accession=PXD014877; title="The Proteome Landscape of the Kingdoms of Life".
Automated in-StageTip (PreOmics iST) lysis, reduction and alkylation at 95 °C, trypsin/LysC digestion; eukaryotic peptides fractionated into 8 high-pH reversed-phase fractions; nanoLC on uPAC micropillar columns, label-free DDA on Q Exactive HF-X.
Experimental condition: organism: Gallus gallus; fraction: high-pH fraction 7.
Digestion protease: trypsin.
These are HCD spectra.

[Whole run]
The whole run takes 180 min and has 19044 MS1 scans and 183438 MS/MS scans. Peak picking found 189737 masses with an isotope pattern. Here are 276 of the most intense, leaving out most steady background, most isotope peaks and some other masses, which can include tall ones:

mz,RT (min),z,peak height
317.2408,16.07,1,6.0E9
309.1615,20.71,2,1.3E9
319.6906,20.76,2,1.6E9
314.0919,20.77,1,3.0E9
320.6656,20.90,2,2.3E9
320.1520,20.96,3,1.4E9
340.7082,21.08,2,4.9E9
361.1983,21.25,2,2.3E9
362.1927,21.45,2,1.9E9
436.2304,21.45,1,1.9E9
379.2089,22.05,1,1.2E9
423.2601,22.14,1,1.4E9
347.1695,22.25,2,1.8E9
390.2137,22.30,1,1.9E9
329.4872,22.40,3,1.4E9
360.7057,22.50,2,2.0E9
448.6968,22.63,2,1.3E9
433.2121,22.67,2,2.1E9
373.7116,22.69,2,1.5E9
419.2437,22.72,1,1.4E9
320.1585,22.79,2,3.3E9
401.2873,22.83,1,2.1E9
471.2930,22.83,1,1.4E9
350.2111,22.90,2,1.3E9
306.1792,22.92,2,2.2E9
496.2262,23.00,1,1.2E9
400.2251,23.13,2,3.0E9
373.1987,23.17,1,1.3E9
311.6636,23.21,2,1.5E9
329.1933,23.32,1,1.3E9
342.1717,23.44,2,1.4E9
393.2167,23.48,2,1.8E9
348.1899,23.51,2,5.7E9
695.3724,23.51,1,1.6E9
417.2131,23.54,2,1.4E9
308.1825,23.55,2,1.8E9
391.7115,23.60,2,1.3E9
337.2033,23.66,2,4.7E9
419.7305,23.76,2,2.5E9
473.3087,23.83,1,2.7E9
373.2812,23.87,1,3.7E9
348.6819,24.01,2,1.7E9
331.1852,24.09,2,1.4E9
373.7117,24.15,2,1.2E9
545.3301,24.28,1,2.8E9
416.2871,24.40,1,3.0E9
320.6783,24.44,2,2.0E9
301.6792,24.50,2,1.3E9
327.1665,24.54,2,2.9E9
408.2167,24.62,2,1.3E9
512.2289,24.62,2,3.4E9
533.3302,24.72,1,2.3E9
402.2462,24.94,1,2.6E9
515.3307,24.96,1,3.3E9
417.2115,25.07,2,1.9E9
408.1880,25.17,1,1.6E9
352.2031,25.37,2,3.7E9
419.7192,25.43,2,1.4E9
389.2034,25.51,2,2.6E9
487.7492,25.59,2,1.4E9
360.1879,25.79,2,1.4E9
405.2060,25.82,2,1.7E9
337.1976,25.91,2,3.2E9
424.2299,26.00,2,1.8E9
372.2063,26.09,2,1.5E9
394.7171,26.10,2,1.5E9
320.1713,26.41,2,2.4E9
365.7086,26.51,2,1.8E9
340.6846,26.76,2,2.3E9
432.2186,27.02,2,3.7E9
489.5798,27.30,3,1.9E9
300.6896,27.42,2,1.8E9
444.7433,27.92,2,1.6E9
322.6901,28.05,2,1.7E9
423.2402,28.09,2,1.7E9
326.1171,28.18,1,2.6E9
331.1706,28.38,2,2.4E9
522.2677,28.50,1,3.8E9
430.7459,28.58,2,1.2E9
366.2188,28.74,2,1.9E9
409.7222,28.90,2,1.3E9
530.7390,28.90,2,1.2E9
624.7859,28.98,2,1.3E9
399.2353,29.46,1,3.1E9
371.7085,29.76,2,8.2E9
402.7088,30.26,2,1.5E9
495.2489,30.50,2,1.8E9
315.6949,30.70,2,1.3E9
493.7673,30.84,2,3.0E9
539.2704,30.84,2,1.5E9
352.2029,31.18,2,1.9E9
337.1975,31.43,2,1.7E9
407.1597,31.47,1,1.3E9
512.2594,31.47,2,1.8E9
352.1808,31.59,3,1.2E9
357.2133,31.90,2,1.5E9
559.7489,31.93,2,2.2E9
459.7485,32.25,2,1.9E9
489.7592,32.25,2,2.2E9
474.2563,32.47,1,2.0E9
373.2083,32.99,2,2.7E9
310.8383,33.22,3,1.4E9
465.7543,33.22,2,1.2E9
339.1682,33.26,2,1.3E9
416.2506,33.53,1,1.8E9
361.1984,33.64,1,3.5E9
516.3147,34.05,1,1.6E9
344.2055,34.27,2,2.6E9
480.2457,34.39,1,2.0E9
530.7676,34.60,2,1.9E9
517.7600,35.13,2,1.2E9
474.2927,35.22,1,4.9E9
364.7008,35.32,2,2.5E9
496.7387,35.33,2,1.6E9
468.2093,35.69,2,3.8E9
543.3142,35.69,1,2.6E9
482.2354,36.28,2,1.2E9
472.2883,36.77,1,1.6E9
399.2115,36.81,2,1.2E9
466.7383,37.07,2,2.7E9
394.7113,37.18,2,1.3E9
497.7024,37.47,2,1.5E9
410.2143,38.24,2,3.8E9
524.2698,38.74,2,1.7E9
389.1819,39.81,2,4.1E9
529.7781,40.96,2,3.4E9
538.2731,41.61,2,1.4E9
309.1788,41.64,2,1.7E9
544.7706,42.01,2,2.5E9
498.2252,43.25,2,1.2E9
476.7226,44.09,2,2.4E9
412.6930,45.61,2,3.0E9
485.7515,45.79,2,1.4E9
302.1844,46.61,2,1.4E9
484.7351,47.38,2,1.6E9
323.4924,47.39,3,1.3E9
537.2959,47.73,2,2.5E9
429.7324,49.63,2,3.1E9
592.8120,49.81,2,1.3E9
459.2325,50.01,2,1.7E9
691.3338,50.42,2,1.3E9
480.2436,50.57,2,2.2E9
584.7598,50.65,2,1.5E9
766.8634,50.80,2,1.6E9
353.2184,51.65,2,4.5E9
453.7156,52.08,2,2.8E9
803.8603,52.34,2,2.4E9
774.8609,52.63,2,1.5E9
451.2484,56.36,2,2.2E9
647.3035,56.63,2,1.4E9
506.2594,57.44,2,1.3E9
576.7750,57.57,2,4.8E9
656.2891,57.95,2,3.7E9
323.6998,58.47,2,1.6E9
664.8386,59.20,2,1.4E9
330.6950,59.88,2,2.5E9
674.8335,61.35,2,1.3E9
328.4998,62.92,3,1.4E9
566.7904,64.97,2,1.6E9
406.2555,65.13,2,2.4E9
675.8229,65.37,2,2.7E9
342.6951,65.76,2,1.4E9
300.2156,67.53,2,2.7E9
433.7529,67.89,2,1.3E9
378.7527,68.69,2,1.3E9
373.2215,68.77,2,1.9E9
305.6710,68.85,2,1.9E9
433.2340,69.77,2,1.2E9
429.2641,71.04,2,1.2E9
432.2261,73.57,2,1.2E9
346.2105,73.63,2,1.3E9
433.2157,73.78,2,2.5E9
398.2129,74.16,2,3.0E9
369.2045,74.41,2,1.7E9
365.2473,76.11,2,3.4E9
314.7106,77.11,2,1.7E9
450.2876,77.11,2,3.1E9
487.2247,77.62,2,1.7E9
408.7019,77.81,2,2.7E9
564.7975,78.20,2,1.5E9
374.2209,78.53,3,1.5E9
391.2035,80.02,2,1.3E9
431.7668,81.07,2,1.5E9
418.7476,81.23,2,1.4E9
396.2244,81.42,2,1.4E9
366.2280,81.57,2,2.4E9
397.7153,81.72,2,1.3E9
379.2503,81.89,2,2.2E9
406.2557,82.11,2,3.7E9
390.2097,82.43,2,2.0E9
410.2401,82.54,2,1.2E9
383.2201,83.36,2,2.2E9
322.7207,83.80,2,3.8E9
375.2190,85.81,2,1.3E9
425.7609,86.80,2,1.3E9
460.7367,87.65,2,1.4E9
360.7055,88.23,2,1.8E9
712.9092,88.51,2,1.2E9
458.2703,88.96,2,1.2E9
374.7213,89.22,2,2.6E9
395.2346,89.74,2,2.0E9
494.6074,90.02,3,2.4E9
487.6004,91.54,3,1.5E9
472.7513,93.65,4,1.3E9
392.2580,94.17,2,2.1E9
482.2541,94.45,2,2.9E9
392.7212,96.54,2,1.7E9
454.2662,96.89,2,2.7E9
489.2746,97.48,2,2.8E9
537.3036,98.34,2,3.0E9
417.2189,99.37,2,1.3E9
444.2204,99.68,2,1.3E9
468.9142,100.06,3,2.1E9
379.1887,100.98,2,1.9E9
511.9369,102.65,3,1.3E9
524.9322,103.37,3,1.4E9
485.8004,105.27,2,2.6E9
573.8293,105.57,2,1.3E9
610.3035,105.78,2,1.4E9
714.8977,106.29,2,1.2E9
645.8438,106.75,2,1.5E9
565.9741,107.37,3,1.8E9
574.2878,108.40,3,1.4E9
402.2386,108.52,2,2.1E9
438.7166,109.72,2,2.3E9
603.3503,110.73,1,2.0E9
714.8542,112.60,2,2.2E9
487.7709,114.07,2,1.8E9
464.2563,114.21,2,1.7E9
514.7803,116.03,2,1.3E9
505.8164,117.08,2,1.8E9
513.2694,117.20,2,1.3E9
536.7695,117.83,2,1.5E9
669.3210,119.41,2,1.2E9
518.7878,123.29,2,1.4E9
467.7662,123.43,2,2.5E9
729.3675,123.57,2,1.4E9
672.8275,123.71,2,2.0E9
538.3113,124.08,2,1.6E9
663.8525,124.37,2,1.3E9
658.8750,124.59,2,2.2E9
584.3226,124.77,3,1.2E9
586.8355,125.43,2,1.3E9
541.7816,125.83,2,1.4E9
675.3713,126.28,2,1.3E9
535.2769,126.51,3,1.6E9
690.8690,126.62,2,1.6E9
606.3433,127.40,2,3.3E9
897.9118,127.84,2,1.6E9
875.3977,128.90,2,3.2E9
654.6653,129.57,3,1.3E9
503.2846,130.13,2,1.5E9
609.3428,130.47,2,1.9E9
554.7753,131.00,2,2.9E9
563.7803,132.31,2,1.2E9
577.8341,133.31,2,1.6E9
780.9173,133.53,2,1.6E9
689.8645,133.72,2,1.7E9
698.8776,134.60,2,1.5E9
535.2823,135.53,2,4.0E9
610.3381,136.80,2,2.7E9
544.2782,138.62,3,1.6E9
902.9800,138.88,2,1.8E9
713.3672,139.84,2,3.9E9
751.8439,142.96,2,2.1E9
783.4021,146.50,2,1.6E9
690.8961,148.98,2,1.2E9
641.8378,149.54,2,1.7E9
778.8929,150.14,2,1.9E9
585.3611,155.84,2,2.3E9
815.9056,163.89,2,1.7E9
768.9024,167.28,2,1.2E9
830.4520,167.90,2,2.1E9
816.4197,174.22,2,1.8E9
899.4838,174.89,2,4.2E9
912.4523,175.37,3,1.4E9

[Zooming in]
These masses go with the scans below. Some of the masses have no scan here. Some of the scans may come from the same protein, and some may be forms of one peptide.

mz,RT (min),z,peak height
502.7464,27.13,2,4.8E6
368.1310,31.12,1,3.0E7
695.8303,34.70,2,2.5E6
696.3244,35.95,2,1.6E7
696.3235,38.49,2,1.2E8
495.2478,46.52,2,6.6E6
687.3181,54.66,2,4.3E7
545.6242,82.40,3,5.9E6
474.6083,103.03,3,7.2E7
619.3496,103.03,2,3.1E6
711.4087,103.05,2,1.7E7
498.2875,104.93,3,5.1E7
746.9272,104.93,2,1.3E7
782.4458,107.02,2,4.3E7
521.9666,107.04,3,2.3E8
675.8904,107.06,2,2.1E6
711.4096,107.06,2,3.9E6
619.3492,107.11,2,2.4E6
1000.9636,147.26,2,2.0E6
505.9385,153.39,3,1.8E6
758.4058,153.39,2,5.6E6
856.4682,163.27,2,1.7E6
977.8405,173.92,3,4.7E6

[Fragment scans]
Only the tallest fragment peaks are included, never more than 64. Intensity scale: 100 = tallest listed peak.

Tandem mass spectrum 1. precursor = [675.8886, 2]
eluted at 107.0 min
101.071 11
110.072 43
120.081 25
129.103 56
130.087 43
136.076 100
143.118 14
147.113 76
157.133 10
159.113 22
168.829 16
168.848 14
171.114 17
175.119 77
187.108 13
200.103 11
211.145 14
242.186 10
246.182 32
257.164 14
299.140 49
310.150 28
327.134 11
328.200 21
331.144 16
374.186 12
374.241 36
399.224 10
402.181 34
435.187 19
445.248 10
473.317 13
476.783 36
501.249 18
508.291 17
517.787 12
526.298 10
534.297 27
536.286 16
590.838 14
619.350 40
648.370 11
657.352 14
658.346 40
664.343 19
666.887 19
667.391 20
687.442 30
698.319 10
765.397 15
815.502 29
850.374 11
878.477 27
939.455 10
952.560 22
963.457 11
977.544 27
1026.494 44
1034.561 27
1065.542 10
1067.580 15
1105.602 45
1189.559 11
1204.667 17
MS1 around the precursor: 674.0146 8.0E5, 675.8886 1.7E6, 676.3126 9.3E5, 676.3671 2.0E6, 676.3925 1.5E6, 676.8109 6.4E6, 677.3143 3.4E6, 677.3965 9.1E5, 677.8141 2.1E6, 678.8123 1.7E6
Call: LGLDHQTLVGAVK - 99%
Source protein: Phenylalanine--tRNA ligase alpha subunit (FARSA, Q5ZJQ2)
Peak annotations:
147.113  y1
246.182  y2
374.241  y4
687.442  y7
815.502  y8
952.560  y9
476.783  y9(2+)
1067.580  y10
534.297  y10(2+)
590.838  y11(2+)
619.350  y12(2+)
171.114  b2
399.224  b4
536.286  b5
664.343  b6
765.397  b7
878.477  b8
977.544  b9
1034.561  b10
517.787  b10(2+)
1105.602  b11
1204.667  b12
129.103  y1-H2O
130.087  y1-NH3
143.118  a2
508.291  a5
666.887  parent-H2O(2+)
101.071  immonium Q
110.072  immonium H
667.391  parent-H2O(2+) isotope

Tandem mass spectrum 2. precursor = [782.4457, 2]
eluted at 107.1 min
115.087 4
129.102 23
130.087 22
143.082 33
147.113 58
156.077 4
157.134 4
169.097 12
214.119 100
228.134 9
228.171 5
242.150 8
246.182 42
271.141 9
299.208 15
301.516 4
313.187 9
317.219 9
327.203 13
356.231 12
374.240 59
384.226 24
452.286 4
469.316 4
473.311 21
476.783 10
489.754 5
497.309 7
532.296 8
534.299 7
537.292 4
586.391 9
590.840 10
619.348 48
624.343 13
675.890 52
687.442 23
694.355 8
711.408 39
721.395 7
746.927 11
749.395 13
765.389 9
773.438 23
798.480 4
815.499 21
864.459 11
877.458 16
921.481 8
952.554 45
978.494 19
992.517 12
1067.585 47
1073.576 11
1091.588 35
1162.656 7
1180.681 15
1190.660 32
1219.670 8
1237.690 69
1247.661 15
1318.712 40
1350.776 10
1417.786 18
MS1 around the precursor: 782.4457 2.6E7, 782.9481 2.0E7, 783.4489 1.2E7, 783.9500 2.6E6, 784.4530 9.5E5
Against scan 1, this peptide measures about 213.11 Da heavier. Recurring here: scan 1's y7, y8, y9, y9(2+), y10, y10(2+), y11(2+) and y12(2+). Moved by the same mass: scan 1's b2 to 384.226 (b5 here), b5 to 749.395 (b8 here), b6 to 877.458 (b9 here), b7 to 978.494 (b10 here), b8 to 1091.588 (b11 here).
Call: AAALGLDHQTLVGAVK - 99%
Source protein: Phenylalanine--tRNA ligase alpha subunit (FARSA, Q5ZJQ2)
Peak annotations:
147.113  y1
246.182  y2
317.219  y3
374.240  y4
473.311  y5
586.391  y6
687.442  y7
815.499  y8
952.554  y9
476.783  y9(2+)
1067.585  y10
534.299  y10(2+)
1180.681  y11
590.840  y11(2+)
1237.690  y12
619.348  y12(2+)
1350.776  y13
675.890  y13(2+)
711.408  y14(2+)
746.927  y15(2+)
143.082  b2
214.119  b3
327.203  b4
384.226  b5
497.309  b6
749.395  b8
877.458  b9
978.494  b10
489.754  b10(2+)
1091.588  b11
1190.660  b12
624.343  b13(2+)
1318.712  b14
1417.786  b15
129.102  y1-H2O
130.087  y1-NH3
228.171  y2-H2O
299.208  y3-H2O
356.231  y4-H2O
798.480  y8-NH3
1162.656  y11-H2O
1219.670  y12-H2O
1073.576  b11-H2O
537.292  b11-H2O(2+)
115.087  a2
469.316  a6
721.395  a8
773.438  parent-H2O(2+)
228.134  internal VGA
242.150  internal ALG
313.187  internal AALG

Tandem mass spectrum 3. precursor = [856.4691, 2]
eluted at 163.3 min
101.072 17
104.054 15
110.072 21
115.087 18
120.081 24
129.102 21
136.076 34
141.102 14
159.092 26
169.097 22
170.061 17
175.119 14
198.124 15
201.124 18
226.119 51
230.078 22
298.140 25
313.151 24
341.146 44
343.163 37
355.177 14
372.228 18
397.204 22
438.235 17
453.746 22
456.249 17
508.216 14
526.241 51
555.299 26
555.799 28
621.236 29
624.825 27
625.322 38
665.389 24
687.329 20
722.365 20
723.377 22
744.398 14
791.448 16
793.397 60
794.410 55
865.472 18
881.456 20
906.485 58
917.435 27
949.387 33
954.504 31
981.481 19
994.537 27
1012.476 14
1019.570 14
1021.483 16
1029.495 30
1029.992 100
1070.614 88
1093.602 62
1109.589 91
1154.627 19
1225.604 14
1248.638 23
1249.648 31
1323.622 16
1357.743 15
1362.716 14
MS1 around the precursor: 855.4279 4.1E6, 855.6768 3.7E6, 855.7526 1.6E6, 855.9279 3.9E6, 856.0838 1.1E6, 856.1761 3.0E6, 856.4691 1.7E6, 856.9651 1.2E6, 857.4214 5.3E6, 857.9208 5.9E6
Call: WPATSVPVIVIEGESK - 50%
Source protein: Exostosin-1a (ext1a, Q5IGR8, Danio rerio) (or a close relative), if the peptide is right
Peak annotations:
1070.614  y10
1357.743  y13
355.177  b3
129.102  y1-H2O
159.092  immonium W

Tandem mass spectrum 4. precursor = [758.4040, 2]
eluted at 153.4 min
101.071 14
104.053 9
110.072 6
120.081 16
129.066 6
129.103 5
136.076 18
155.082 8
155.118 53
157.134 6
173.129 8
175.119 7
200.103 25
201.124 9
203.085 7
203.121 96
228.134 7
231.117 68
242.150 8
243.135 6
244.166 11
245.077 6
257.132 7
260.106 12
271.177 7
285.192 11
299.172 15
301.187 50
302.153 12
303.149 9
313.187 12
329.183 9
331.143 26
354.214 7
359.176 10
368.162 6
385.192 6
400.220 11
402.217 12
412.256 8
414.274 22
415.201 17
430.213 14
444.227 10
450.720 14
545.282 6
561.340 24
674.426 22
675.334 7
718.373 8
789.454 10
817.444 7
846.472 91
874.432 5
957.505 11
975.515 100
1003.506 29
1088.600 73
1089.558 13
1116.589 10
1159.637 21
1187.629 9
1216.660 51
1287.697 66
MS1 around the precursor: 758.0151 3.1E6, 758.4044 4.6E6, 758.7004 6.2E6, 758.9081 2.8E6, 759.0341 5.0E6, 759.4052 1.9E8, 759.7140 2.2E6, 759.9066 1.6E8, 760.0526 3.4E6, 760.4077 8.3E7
Call: SLQALGEVIEAETR - 90%
Source protein: Phenylalanine--tRNA ligase alpha subunit (FARSA, Q5ZJQ2)
Peak annotations:
175.119  y1
718.373  y6
817.444  y7
1003.506  y9
1116.589  y10
1187.629  y11
201.124  b2
329.183  b3
400.220  b4
173.129  a2
301.187  a3
101.071  immonium Q

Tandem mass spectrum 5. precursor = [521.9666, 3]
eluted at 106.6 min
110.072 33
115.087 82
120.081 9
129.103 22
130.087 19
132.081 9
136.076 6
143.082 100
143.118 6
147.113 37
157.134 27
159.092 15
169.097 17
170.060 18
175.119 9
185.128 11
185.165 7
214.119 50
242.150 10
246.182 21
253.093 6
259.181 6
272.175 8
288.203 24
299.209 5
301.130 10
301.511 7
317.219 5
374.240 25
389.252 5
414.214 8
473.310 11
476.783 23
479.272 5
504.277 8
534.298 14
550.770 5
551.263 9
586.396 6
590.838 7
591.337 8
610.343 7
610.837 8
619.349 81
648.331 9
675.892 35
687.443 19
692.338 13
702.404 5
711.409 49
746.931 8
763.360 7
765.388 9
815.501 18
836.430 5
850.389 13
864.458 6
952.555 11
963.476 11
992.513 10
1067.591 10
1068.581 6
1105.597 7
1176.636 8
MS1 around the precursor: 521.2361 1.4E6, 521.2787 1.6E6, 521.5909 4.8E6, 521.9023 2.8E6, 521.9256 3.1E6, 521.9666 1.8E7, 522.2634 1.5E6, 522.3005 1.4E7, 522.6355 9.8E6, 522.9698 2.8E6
Same neutral mass as scan 2, in a different charge state. The peaks in common include scan 2's y9(2+), y10, y10(2+), y11(2+), y12(2+), y13(2+), y14(2+) and y15(2+).
Call: AAALGLDHQTLVGAVK - 99%
Source protein: Phenylalanine--tRNA ligase alpha subunit (FARSA, Q5ZJQ2)
Peak annotations:
147.113  y1
246.182  y2
317.219  y3
374.240  y4
473.310  y5
586.396  y6
687.443  y7
815.501  y8
952.555  y9
476.783  y9(2+)
1067.591  y10
534.298  y10(2+)
590.838  y11(2+)
619.349  y12(2+)
675.892  y13(2+)
711.409  y14(2+)
746.931  y15(2+)
143.082  b2
214.119  b3
129.103  y1-H2O
130.087  y1-NH3
299.209  y3-H2O
610.343  y12-H2O(2+)
610.837  y12-NH3(2+)
702.404  y14-H2O(2+)
115.087  a2
157.134  internal AL-CO
185.128  internal AL
242.150  internal ALG
253.093  internal DH
110.072  immonium H
591.337  y11(2+) isotope

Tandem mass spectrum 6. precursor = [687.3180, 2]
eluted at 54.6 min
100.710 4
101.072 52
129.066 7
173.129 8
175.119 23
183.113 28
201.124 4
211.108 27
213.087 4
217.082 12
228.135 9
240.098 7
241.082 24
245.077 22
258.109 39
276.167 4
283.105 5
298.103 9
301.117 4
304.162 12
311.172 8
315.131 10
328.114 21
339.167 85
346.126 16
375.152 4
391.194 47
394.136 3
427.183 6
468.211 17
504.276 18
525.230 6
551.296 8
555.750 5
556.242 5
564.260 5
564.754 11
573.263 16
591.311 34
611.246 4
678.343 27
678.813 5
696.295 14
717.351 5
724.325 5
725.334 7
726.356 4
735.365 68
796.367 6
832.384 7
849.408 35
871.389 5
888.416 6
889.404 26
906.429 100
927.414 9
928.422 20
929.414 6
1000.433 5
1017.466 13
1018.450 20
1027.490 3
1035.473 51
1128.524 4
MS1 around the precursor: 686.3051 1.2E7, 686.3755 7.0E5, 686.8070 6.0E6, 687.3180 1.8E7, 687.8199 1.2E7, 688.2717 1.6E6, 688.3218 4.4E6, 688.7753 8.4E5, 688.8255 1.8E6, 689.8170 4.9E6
Call: [Gln->pyro-Glu]-QVQEGNGSSLSER - 99%
Source protein: a variant or close relative of Phenylalanine--tRNA ligase alpha subunit (FARSA, Q5ZJQ2)
Peak annotations:
175.119  y1
304.162  y2
391.194  y3
504.276  y4
591.311  y5
678.343  y6
735.365  y7
849.408  y8
906.429  y9
1035.473  y10
211.108  b2
339.167  b3
468.211  b4
525.230  b5
696.295  b7
717.351  y7-H2O
832.384  y8-NH3
888.416  y9-H2O
889.404  y9-NH3
1017.466  y10-H2O
1018.450  y10-NH3
573.263  y11-H2O(2+)
183.113  a2
311.172  a3
678.813  parent-NH3(2+)
173.129  internal SL-CO
201.124  internal SL
217.082  internal SE
228.135  internal VQ
240.098  internal QE-H2O
258.109  internal QE
283.105  internal EGN-H2O
301.117  internal EGN
315.131  internal QEG
101.072  immonium Q

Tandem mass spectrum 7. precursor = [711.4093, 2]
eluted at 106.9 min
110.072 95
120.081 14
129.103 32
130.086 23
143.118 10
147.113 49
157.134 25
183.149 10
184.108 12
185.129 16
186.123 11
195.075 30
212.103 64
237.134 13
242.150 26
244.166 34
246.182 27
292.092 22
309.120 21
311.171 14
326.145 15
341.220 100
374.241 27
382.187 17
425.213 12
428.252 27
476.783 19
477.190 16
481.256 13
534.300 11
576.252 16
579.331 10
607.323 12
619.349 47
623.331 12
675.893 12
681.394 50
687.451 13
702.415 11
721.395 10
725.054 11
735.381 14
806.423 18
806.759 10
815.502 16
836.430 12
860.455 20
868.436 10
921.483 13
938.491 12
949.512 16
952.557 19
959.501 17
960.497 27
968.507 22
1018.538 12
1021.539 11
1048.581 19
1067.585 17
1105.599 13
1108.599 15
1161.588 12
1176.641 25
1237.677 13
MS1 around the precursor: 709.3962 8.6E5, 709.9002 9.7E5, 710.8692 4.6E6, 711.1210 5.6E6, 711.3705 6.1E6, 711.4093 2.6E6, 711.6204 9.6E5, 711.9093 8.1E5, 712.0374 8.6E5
Against scan 1, this peptide measures about 71.04 Da heavier. The two peak together, so the shorter may have broken off the longer in the ion source. The peaks in common include scan 1's y2, y4, y8, y9, y9(2+), y10, y10(2+) and y12(2+). Moved by the same mass: that scan's b2 to 242.150 (b3 here), b5 to 607.323 (b6 here), b6 to 735.381 (b7 here), b7 to 836.430 (b8 here), b8 to 949.512 (b9 here).
Call: ALGLDHQTLVGAVK - 99%
Source protein: Phenylalanine--tRNA ligase alpha subunit (FARSA, Q5ZJQ2)
Peak annotations:
147.113  y1
246.182  y2
374.241  y4
815.502  y8
952.557  y9
476.783  y9(2+)
1067.585  y10
534.300  y10(2+)
619.349  y12(2+)
675.893  y13(2+)
185.129  b2
242.150  b3
607.323  b6
735.381  b7
836.430  b8
949.512  b9
1048.581  b10
1105.599  b11
1176.641  b12
129.103  y1-H2O
130.086  y1-NH3
157.134  a2
341.220  internal LVGA
110.072  immonium H

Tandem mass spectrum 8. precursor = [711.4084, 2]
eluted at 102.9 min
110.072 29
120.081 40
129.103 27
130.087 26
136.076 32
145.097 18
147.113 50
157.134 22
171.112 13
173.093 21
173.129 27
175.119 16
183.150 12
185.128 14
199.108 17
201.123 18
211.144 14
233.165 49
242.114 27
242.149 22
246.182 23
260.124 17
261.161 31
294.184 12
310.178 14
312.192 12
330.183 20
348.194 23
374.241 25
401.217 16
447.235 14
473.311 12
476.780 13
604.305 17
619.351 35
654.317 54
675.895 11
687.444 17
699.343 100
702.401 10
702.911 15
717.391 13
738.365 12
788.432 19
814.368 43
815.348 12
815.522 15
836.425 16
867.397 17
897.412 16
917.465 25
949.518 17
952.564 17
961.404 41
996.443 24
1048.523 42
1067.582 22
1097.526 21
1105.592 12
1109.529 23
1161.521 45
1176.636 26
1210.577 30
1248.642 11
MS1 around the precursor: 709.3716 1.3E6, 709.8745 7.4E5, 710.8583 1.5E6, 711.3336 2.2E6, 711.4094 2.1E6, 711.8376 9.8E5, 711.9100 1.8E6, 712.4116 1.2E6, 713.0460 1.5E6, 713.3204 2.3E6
The same precursor as scan 7, but 4 min earlier. Shared peaks include that scan's y1, y2, y4, y9, y9(2+), y10, y12(2+) and y13(2+).
Call: ALGLDHQTLVGAVK - 99%
Source protein: Phenylalanine--tRNA ligase alpha subunit (FARSA, Q5ZJQ2)
Peak annotations:
147.113  y1
246.182  y2
374.241  y4
473.311  y5
687.444  y7
952.564  y9
476.780  y9(2+)
1067.582  y10
619.351  y12(2+)
675.895  y13(2+)
185.128  b2
242.149  b3
836.425  b8
949.518  b9
1105.592  b11
1176.636  b12
129.103  y1-H2O
130.087  y1-NH3
157.134  a2
702.401  parent-H2O(2+)
110.072  immonium H

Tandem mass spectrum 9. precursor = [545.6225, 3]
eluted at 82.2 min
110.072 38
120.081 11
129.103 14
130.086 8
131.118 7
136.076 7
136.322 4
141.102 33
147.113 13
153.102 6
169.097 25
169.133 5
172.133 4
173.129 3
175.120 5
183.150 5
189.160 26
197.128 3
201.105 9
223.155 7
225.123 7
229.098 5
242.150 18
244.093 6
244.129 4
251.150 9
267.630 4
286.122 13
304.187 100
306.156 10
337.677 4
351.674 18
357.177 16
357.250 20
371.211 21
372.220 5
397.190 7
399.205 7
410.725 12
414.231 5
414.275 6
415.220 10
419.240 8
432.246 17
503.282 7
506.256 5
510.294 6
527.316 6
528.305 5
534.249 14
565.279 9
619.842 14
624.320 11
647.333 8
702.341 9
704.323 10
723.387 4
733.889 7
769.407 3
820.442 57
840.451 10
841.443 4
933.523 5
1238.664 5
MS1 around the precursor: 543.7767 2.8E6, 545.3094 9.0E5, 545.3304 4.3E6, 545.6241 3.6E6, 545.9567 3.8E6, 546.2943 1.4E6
Call: PAPMPAHIPVTSSTTK - 99%
Source protein: Rap guanine nucleotide exchange factor 2 (RAPGEF2, A0A8V0Y1T5)
Peak annotations:
147.113  y1
624.320  y6
723.387  y7
820.442  y8
410.725  y8(2+)
933.523  y9
1238.664  y12
619.842  y12(2+)
733.889  y14(2+)
769.407  y15(2+)
169.097  b2
397.190  b4
565.279  b6
702.341  b7
351.674  b7(2+)
129.103  y1-H2O
130.086  y1-NH3
141.102  a2
306.156  internal PAH
419.240  internal PAHI
534.249  internal PMPAH
647.333  internal PMPAHI
110.072  immonium H

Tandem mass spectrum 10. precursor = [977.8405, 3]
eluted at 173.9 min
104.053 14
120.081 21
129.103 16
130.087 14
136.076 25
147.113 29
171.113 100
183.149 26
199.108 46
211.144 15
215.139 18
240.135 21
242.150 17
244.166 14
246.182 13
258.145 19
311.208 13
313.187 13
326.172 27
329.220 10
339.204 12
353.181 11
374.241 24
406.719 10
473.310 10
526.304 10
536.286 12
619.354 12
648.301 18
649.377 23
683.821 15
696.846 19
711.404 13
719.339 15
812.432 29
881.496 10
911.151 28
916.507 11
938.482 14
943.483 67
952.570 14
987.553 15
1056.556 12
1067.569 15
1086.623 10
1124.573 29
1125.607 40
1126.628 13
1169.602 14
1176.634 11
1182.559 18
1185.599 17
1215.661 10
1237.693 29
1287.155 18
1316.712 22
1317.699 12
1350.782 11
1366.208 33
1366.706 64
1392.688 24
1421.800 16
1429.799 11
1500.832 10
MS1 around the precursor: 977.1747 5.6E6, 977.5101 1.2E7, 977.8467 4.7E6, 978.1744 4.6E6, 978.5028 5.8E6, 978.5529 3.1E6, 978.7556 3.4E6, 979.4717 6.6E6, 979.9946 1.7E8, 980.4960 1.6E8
Call: TPPGPEGGLC[Carbamidomethyl]SLEAAAALGLDHQTLVGAVK picked at isotope +2 - 90%
Source protein: Phenylalanine--tRNA ligase alpha subunit (FARSA, Q5ZJQ2)
Peak annotations:
147.113  y1
246.182  y2
374.241  y4
473.310  y5
952.570  y9
1067.569  y10
1237.693  y12
619.354  y12(2+)
1350.782  y13
1421.800  y14
711.404  y14(2+)
1317.699  y27(2+)
1366.208  y28(2+)
199.108  b2
353.181  b4
129.103  y1-H2O
130.087  y1-NH3
171.113  a2
242.150  internal ALG
313.187  internal AALG
1366.706  y28(2+) isotope

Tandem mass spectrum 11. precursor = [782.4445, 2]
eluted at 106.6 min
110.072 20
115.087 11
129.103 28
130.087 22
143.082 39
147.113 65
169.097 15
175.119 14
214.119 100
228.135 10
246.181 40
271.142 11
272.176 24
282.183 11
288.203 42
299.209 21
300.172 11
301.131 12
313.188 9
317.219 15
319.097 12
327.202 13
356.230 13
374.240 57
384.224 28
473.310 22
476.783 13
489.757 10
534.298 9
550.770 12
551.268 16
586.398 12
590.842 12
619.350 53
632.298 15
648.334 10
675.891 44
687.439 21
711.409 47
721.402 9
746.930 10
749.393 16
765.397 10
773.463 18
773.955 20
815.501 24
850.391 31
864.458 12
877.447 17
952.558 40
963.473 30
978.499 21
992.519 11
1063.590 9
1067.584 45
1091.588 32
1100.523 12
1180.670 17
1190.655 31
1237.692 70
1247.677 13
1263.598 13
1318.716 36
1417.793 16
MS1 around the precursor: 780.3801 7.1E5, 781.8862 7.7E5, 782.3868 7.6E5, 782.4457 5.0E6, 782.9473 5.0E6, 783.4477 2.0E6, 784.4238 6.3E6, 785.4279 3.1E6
The same precursor as scan 2. Recurring here: scan 2's y10(2+), y11, y11(2+), y12, y12(2+), y13(2+), y14(2+) and y15(2+).
Call: AAALGLDHQTLVGAVK - 99%
Source protein: Phenylalanine--tRNA ligase alpha subunit (FARSA, Q5ZJQ2)
Peak annotations:
147.113  y1
246.181  y2
317.219  y3
374.240  y4
473.310  y5
586.398  y6
687.439  y7
815.501  y8
952.558  y9
476.783  y9(2+)
1067.584  y10
534.298  y10(2+)
1180.670  y11
590.842  y11(2+)
1237.692  y12
619.350  y12(2+)
675.891  y13(2+)
711.409  y14(2+)
746.930  y15(2+)
143.082  b2
214.119  b3
327.202  b4
384.224  b5
749.393  b8
877.447  b9
978.499  b10
489.757  b10(2+)
1091.588  b11
1190.655  b12
1247.677  b13
1318.716  b14
1417.793  b15
129.103  y1-H2O
130.087  y1-NH3
299.209  y3-H2O
356.230  y4-H2O
115.087  a2
721.402  a8
1063.590  a11
228.135  internal VGA
313.188  internal AALG
110.072  immonium H

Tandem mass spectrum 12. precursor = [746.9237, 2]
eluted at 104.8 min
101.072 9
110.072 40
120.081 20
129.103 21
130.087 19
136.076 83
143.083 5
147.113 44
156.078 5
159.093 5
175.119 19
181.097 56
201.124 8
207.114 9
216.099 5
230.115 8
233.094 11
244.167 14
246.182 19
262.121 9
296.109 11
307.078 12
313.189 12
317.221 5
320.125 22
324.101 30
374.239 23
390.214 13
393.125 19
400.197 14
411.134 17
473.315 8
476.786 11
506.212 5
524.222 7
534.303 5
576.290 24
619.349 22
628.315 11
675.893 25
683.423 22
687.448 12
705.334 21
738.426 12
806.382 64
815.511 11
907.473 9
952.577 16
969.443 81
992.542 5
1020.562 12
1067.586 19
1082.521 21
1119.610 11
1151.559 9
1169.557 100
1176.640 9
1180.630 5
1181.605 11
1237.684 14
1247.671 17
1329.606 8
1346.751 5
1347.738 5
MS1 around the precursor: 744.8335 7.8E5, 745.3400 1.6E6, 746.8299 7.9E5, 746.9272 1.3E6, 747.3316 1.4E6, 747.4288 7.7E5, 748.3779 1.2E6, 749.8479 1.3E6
Relative to scan 7, this peptide measures about 71.03 Da heavier. Recurring here: scan 7's y4, y8, y9, y9(2+), y10, y10(2+), y12(2+) and y13(2+). Shifted by that mass: scan 7's b8 to 907.473 (b9 here), b9 to 1020.562 (b10 here), b10 to 1119.610 (b11 here), b11 to 1176.640 (b12 here), b12 to 1247.671 (b13 here).
Call: AALGLDHQTLVGAVK - 90%
Source protein: Phenylalanine--tRNA ligase alpha subunit (FARSA, Q5ZJQ2)
Peak annotations:
147.113  y1
246.182  y2
317.221  y3
374.239  y4
473.315  y5
687.448  y7
815.511  y8
952.577  y9
476.786  y9(2+)
1067.586  y10
534.303  y10(2+)
1237.684  y12
619.349  y12(2+)
675.893  y13(2+)
143.083  b2
313.189  b4
907.473  b9
1020.562  b10
1119.610  b11
1176.640  b12
1247.671  b13
1346.751  b14
129.103  y1-H2O
130.087  y1-NH3
738.426  parent-NH3(2+)
101.072  immonium Q
110.072  immonium H

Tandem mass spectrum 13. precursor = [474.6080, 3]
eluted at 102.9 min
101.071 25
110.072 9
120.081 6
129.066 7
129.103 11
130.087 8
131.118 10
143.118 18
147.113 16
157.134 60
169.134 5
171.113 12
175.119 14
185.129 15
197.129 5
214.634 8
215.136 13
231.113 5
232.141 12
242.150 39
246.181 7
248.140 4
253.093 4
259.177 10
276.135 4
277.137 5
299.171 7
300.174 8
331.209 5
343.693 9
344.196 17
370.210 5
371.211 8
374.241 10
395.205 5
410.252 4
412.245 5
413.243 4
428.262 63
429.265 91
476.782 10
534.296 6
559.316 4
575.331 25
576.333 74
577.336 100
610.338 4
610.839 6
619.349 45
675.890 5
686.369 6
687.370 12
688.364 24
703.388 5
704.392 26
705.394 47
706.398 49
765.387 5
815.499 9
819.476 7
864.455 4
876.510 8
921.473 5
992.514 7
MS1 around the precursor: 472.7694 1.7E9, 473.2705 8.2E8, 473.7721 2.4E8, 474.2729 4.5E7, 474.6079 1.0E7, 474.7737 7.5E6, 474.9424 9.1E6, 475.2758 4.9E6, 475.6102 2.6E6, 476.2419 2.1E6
The same neutral mass as scan 8, at another charge and at about the same time. The peaks in common include scan 8's b2, b3, y1, y2, y4, y9(2+), y12(2+) and y13(2+).
Call: ALGLDHQTLVGAVK - 99%
Source protein: Phenylalanine--tRNA ligase alpha subunit (FARSA, Q5ZJQ2)
Peak annotations:
147.113  y1
246.181  y2
374.241  y4
815.499  y8
476.782  y9(2+)
534.296  y10(2+)
619.349  y12(2+)
675.890  y13(2+)
185.129  b2
242.150  b3
129.103  y1-H2O
130.087  y1-NH3
610.338  y12-H2O(2+)
610.839  y12-NH3(2+)
157.134  a2
101.071  immonium Q
110.072  immonium H

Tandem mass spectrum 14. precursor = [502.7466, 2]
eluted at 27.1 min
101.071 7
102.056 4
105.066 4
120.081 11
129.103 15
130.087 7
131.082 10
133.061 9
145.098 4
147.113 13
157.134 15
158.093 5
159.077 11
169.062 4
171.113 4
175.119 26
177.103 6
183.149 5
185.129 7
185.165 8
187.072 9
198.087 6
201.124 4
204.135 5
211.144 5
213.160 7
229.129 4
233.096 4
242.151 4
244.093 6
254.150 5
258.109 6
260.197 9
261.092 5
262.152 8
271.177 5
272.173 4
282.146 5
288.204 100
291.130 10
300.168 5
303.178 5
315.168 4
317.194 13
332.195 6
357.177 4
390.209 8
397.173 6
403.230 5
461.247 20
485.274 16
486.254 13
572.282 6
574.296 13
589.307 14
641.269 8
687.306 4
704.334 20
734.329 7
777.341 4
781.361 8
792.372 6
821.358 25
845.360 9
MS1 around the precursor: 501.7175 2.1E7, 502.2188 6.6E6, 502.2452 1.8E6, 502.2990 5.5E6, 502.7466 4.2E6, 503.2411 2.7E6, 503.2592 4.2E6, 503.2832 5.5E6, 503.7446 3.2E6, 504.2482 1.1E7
Call: EGLDQAQSR picked at isotope +1 - 99%
Source protein: Rap guanine nucleotide exchange factor 2 (RAPGEF2, A0A8V0Y1T5)
Peak annotations:
175.119  y1
262.152  y2
390.209  y3
461.247  y4
589.307  y5
704.334  y6
187.072  b2
158.093  y1-NH3
572.282  y5-NH3
687.306  y6-NH3
169.062  b2-H2O
282.146  b3-H2O
397.173  b4-H2O
102.056  a1
159.077  a2
357.177  internal LDQ
101.071  immonium Q

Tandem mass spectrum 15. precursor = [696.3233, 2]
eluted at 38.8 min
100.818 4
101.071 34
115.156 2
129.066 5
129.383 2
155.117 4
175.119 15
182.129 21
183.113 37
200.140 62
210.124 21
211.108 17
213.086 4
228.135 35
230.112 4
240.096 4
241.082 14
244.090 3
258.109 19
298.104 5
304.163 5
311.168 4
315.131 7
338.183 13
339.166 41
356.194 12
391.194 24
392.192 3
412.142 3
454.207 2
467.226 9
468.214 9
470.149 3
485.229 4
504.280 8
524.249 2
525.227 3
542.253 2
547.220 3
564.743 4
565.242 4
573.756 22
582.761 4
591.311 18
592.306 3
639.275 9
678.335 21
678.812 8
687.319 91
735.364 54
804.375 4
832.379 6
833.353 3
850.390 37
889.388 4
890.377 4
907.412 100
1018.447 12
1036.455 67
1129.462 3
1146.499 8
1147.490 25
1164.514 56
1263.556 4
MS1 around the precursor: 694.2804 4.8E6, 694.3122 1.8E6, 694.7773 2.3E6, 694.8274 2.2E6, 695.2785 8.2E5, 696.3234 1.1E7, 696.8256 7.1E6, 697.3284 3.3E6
Against scan 6, the neutral mass is about 18.01 Da heavier. Shared peaks include that scan's y1, y2, y3, y4, y5 and y7.
Call: QVQEGN[Deamidated]GSSLSER - 99%
Source protein: a variant or close relative of Phenylalanine--tRNA ligase alpha subunit (FARSA, Q5ZJQ2)
Peak annotations:
175.119  y1
304.163  y2
391.194  y3
504.280  y4
591.311  y5
735.364  y7
850.390  y8
907.412  y9
454.207  y9(2+)
1036.455  y10
1164.514  y11
582.761  y11(2+)
228.135  b2
356.194  b3
542.253  b5
832.379  y8-H2O
1018.447  y10-H2O
1146.499  y11-H2O
1147.490  y11-NH3
573.756  y11-H2O(2+)
210.124  b2-H2O
211.108  b2-NH3
338.183  b3-H2O
339.166  b3-NH3
467.226  b4-H2O
468.214  b4-NH3
524.249  b5-H2O
525.227  b5-NH3
639.275  b6-H2O
101.071  a1
200.140  a2
687.319  parent-H2O(2+)
230.112  internal QE-CO
240.096  internal QE-H2O
258.109  internal QE
315.131  internal QEG

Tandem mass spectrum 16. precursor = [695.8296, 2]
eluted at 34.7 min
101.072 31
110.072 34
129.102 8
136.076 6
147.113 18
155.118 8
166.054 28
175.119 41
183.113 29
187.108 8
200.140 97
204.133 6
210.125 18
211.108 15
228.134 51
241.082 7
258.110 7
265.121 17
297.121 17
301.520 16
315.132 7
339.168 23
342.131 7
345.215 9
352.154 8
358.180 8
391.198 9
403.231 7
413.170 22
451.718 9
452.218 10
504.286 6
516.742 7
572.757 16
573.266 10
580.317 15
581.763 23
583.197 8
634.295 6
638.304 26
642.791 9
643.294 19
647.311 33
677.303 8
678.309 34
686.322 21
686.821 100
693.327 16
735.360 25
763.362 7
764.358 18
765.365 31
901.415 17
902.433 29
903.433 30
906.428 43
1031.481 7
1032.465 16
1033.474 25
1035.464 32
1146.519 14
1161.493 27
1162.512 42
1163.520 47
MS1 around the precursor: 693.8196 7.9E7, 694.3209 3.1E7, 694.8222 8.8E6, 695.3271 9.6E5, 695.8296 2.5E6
Compared with scan 15, the neutral mass is about 0.99 Da lighter. Shared peaks include that scan's b2, y1, y3, y4 and y7. Moved by the same mass: that scan's y9 to 906.428, y10 to 1035.464, y11 to 1163.520.
Call: QVQEGNGSSLSER - 99%
Source protein: a variant or close relative of Phenylalanine--tRNA ligase alpha subunit (FARSA, Q5ZJQ2)
Peak annotations:
175.119  y1
391.198  y3
504.286  y4
735.360  y7
906.428  y9
1035.464  y10
1163.520  y11
228.134  b2
1146.519  y11-NH3
573.266  y11-H2O(2+)
210.125  b2-H2O
211.108  b2-NH3
339.168  b3-NH3
101.072  a1
200.140  a2
686.821  parent-H2O(2+)
258.110  internal QE
297.121  internal QEG-H2O
315.132  internal QEG

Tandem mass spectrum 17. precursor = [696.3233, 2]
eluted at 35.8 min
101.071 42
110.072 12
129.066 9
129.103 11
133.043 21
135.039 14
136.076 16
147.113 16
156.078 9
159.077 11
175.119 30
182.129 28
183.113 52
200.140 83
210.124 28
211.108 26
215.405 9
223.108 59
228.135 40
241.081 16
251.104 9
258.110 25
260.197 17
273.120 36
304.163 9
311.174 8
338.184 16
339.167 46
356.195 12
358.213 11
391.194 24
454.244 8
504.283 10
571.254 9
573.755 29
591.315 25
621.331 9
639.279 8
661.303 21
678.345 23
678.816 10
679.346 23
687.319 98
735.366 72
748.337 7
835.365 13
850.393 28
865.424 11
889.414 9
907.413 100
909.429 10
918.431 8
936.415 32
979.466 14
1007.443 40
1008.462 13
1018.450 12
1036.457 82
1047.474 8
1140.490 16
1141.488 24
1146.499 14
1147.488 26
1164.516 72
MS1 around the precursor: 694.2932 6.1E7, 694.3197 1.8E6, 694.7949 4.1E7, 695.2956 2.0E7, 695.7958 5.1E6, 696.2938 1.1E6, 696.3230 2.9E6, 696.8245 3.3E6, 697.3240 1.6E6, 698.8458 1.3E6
Same precursor as scan 15, but 3 min earlier. Recurring here: that scan's y3, y4, y5, y7, y8, y9, y10 and y11.
Call: QVQEGN[Deamidated]GSSLSER - 99%
Source protein: a variant or close relative of Phenylalanine--tRNA ligase alpha subunit (FARSA, Q5ZJQ2)
Peak annotations:
175.119  y1
304.163  y2
391.194  y3
504.283  y4
591.315  y5
678.345  y6
735.366  y7
850.393  y8
907.413  y9
1036.457  y10
1164.516  y11
228.135  b2
356.195  b3
889.414  y9-H2O
1018.450  y10-H2O
1146.499  y11-H2O
1147.488  y11-NH3
573.755  y11-H2O(2+)
210.124  b2-H2O
211.108  b2-NH3
338.184  b3-H2O
339.167  b3-NH3
639.279  b6-H2O
101.071  a1
200.140  a2
687.319  parent-H2O(2+)
258.110  internal QE

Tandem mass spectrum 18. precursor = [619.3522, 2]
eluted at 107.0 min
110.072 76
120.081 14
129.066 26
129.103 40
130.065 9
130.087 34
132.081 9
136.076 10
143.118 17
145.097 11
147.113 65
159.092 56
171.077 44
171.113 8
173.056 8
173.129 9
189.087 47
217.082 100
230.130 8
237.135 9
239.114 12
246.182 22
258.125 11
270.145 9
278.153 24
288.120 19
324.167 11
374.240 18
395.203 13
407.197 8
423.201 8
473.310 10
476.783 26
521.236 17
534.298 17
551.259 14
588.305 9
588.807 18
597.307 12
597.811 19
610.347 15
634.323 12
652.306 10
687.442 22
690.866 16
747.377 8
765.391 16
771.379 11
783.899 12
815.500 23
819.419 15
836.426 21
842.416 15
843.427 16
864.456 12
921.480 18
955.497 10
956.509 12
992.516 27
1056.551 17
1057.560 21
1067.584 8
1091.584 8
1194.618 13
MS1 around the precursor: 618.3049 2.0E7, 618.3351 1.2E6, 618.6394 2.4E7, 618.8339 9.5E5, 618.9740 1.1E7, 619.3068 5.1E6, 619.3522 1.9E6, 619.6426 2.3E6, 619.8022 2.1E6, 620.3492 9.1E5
Relative to scan 1, the neutral mass is about 113.07 Da lighter. Recurring here: scan 1's y1, y2, y4, y7, y8, y9(2+), y10 and y10(2+). Moved by the same mass: that scan's b6 to 551.259 (b5 here), b8 to 765.391 (b7 here), b9 to 864.456 (b8 here), b10 to 921.480 (b9 here), b11 to 992.516 (b10 here).
Call: GLDHQTLVGAVK - 90%
Source protein: Phenylalanine--tRNA ligase alpha subunit (FARSA, Q5ZJQ2)
Peak annotations:
147.113  y1
246.182  y2
374.240  y4
473.310  y5
687.442  y7
815.500  y8
476.783  y9(2+)
1067.584  y10
534.298  y10(2+)
171.113  b2
423.201  b4
551.259  b5
652.306  b6
765.391  b7
864.456  b8
921.480  b9
992.516  b10
1091.584  b11
129.103  y1-H2O
130.087  y1-NH3
747.377  b7-H2O
143.118  a2
395.203  a4
610.347  parent-H2O(2+)
110.072  immonium H

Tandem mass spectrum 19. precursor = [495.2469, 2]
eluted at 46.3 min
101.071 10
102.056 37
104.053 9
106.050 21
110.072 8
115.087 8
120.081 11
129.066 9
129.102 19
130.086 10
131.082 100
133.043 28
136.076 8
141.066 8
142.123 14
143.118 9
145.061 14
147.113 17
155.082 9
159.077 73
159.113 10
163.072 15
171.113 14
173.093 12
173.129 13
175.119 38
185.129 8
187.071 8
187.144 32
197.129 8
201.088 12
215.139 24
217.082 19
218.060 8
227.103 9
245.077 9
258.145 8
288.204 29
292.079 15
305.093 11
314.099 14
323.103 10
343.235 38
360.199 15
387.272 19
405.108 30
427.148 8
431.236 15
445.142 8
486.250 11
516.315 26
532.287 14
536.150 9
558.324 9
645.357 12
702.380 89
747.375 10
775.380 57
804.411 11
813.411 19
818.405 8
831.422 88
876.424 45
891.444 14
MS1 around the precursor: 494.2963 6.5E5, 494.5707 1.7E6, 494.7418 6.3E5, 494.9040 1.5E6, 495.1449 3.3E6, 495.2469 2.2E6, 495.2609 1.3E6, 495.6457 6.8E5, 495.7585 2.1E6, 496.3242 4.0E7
Call: SAEGEEVLR - 99%
Source protein: Phenylalanine--tRNA ligase alpha subunit (FARSA, Q5ZJQ2)
Peak annotations:
175.119  y1
288.204  y2
387.272  y3
516.315  y4
645.357  y5
702.380  y6
831.422  y7
159.077  b2
813.411  y7-H2O
141.066  b2-H2O
131.082  a2
102.056  immonium E

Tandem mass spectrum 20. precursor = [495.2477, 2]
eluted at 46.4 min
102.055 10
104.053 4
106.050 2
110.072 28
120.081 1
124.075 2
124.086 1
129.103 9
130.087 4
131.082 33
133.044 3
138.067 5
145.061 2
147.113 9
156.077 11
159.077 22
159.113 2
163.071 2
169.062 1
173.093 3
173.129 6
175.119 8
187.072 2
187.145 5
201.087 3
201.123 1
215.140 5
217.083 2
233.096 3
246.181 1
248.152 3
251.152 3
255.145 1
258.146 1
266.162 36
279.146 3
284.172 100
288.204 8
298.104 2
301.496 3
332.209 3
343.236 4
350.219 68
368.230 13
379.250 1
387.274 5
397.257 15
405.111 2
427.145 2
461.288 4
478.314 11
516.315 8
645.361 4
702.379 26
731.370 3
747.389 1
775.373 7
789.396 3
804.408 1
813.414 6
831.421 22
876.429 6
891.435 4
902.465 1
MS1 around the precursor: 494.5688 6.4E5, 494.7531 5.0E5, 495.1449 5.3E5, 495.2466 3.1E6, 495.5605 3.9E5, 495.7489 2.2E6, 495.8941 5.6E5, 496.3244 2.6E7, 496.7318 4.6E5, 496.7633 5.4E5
Same precursor as scan 19 and at about the same time. The peaks in common include that scan's b2, y1, y2, y3, y4, y5, y6 and y7.
Call: SAEGEEVLR - 99%
Source protein: Phenylalanine--tRNA ligase alpha subunit (FARSA, Q5ZJQ2)
Peak annotations:
175.119  y1
288.204  y2
387.274  y3
516.315  y4
645.361  y5
702.379  y6
831.421  y7
902.465  y8
159.077  b2
813.414  y7-H2O
131.082  a2
102.055  immonium E

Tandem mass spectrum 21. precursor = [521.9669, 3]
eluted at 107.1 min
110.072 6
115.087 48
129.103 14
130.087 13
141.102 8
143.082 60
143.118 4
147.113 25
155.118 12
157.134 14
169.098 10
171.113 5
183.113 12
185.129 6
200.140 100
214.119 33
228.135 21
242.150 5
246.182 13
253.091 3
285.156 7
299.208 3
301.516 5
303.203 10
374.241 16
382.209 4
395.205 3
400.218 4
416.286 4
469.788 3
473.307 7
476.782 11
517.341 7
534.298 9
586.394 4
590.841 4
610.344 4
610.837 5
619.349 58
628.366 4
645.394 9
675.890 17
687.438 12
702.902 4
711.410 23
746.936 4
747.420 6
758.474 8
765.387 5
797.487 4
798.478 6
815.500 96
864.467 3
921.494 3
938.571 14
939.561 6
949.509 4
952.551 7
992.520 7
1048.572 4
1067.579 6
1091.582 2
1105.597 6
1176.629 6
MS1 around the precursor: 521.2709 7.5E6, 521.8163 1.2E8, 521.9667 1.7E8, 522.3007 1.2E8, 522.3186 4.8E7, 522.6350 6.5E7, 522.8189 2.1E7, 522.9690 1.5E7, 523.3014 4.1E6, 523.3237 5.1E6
The same precursor as scan 5. The peaks in common include scan 5's y9(2+), y10, y10(2+), y11(2+), y12(2+), y13(2+), y14(2+) and y15(2+).
Call: AAALGLDHQTLVGAVK - 99%
Source protein: Phenylalanine--tRNA ligase alpha subunit (FARSA, Q5ZJQ2)
Peak annotations:
147.113  y1
246.182  y2
374.241  y4
473.307  y5
586.394  y6
687.438  y7
815.500  y8
952.551  y9
476.782  y9(2+)
1067.579  y10
534.298  y10(2+)
590.841  y11(2+)
619.349  y12(2+)
675.890  y13(2+)
711.410  y14(2+)
746.936  y15(2+)
143.082  b2
214.119  b3
1091.582  b11
129.103  y1-H2O
130.087  y1-NH3
299.208  y3-H2O
797.487  y8-H2O
798.478  y8-NH3
610.344  y12-H2O(2+)
610.837  y12-NH3(2+)
702.902  y14-NH3(2+)
115.087  a2
143.118  internal LG-CO
157.134  internal AL-CO
171.113  internal LG
185.129  internal AL
228.135  internal VGA
242.150  internal ALG
253.091  internal DH
110.072  immonium H

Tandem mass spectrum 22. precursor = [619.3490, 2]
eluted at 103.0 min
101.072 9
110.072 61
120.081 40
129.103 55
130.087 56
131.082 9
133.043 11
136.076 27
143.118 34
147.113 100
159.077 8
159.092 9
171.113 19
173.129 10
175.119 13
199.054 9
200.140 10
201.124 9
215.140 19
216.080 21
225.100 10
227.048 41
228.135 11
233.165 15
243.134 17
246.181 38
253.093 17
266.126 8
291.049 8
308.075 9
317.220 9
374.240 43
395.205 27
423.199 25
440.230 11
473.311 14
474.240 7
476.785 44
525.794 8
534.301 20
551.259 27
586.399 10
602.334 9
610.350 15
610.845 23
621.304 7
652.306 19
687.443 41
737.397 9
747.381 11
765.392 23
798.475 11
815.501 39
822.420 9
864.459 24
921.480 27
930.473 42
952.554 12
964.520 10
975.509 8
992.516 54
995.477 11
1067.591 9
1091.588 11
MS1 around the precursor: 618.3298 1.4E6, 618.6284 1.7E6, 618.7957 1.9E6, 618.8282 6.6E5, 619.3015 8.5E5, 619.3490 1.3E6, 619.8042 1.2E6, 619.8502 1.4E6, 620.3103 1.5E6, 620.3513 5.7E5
Same precursor as scan 18, but 4 min earlier. Shared peaks include scan 18's y2, y4, y5, y7, y8, y9(2+), y10 and y10(2+).
Call: GLDHQTLVGAVK - 99%
Source protein: Phenylalanine--tRNA ligase alpha subunit (FARSA, Q5ZJQ2)
Peak annotations:
147.113  y1
246.181  y2
317.220  y3
374.240  y4
473.311  y5
586.399  y6
687.443  y7
815.501  y8
952.554  y9
476.785  y9(2+)
1067.591  y10
534.301  y10(2+)
171.113  b2
423.199  b4
551.259  b5
652.306  b6
765.392  b7
864.459  b8
921.480  b9
992.516  b10
1091.588  b11
129.103  y1-H2O
130.087  y1-NH3
798.475  y8-NH3
747.381  b7-H2O
143.118  a2
395.205  a4
737.397  a7
964.520  a10
610.350  parent-H2O(2+)
610.845  parent-NH3(2+)
215.140  internal TL
225.100  internal DH-CO
228.135  internal VGA
253.093  internal DH
266.126  internal HQ
101.072  immonium Q
110.072  immonium H

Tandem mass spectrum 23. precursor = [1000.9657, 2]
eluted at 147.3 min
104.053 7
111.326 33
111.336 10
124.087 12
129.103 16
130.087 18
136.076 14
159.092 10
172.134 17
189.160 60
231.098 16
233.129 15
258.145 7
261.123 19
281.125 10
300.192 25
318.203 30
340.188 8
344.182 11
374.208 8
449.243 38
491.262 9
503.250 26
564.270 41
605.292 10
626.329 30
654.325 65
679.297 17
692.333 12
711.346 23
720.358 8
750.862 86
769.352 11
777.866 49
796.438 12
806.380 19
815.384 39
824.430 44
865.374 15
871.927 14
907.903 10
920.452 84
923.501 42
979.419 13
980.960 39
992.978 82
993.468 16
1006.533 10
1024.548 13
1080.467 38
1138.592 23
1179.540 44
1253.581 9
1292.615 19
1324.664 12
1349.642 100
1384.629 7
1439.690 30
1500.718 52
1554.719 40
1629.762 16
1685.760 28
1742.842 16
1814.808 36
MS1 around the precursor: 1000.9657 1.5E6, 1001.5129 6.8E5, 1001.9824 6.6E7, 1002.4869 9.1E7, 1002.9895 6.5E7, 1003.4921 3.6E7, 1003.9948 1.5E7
Call: TEILC[Carbamidomethyl]MGNSFGVSPTMEK - 90%
Source protein: Rap guanine nucleotide exchange factor 2 (RAPGEF2, A0A8V0Y1T5)
Peak annotations:
605.292  y5
692.333  y6
1253.581  y12
1384.629  y13
231.098  b2
344.182  b3
129.103  y1-H2O
130.087  y1-NH3
258.145  y2-H2O
1179.540  y11-NH3
104.053  immonium M

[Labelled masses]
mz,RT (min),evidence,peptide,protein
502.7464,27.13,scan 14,EGLDQAQSR picked at isotope +1,RAPGEF2
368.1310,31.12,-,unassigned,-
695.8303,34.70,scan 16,QVQEGNGSSLSER,a variant or close relative of FARSA
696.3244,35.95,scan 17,QVQEGN[Deamidated]GSSLSER,a variant or close relative of FARSA
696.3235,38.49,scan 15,QVQEGN[Deamidated]GSSLSER,a variant or close relative of FARSA
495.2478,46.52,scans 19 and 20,SAEGEEVLR,FARSA
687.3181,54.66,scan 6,[Gln->pyro-Glu]-QVQEGNGSSLSER,a variant or close relative of FARSA
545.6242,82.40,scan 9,PAPMPAHIPVTSSTTK,RAPGEF2
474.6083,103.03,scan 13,ALGLDHQTLVGAVK,FARSA
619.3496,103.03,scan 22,GLDHQTLVGAVK,FARSA
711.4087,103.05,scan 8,ALGLDHQTLVGAVK,FARSA
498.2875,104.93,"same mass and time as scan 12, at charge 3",AALGLDHQTLVGAVK,FARSA
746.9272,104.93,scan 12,AALGLDHQTLVGAVK,FARSA
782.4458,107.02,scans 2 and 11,AAALGLDHQTLVGAVK,FARSA
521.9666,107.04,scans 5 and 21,AAALGLDHQTLVGAVK,FARSA
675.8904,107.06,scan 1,LGLDHQTLVGAVK,FARSA
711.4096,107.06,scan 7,ALGLDHQTLVGAVK,FARSA
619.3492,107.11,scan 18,GLDHQTLVGAVK,FARSA
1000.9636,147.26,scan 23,TEILC[Carbamidomethyl]MGNSFGVSPTMEK,RAPGEF2
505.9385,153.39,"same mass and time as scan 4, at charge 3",SLQALGEVIEAETR,FARSA
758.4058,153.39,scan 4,SLQALGEVIEAETR,FARSA
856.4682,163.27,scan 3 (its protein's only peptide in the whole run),WPATSVPVIVIEGESK (uncertain),"ext1a (or a close relative), if the peptide is right (rests on one peptide)"
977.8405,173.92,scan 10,TPPGPEGGLC[Carbamidomethyl]SLEAAAALGLDHQTLVGAVK picked at isotope +2,FARSA

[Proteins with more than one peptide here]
- Scans 1, 2, 4, 5, 6, 7, 8, 10, 11, 12, 13, 15, 16, 17, 18, 19, 20, 21 and 22: 9 peptides of Phenylalanine--tRNA ligase alpha subunit (FARSA, Q5ZJQ2) or of its close relatives.
- Scans 9, 14 and 23: 3 peptides of Rap guanine nucleotide exchange factor 2 (RAPGEF2, A0A8V0Y1T5). These scans cover residues 345-362, 1462-1470 and 1518-1533 of its 1646 residues.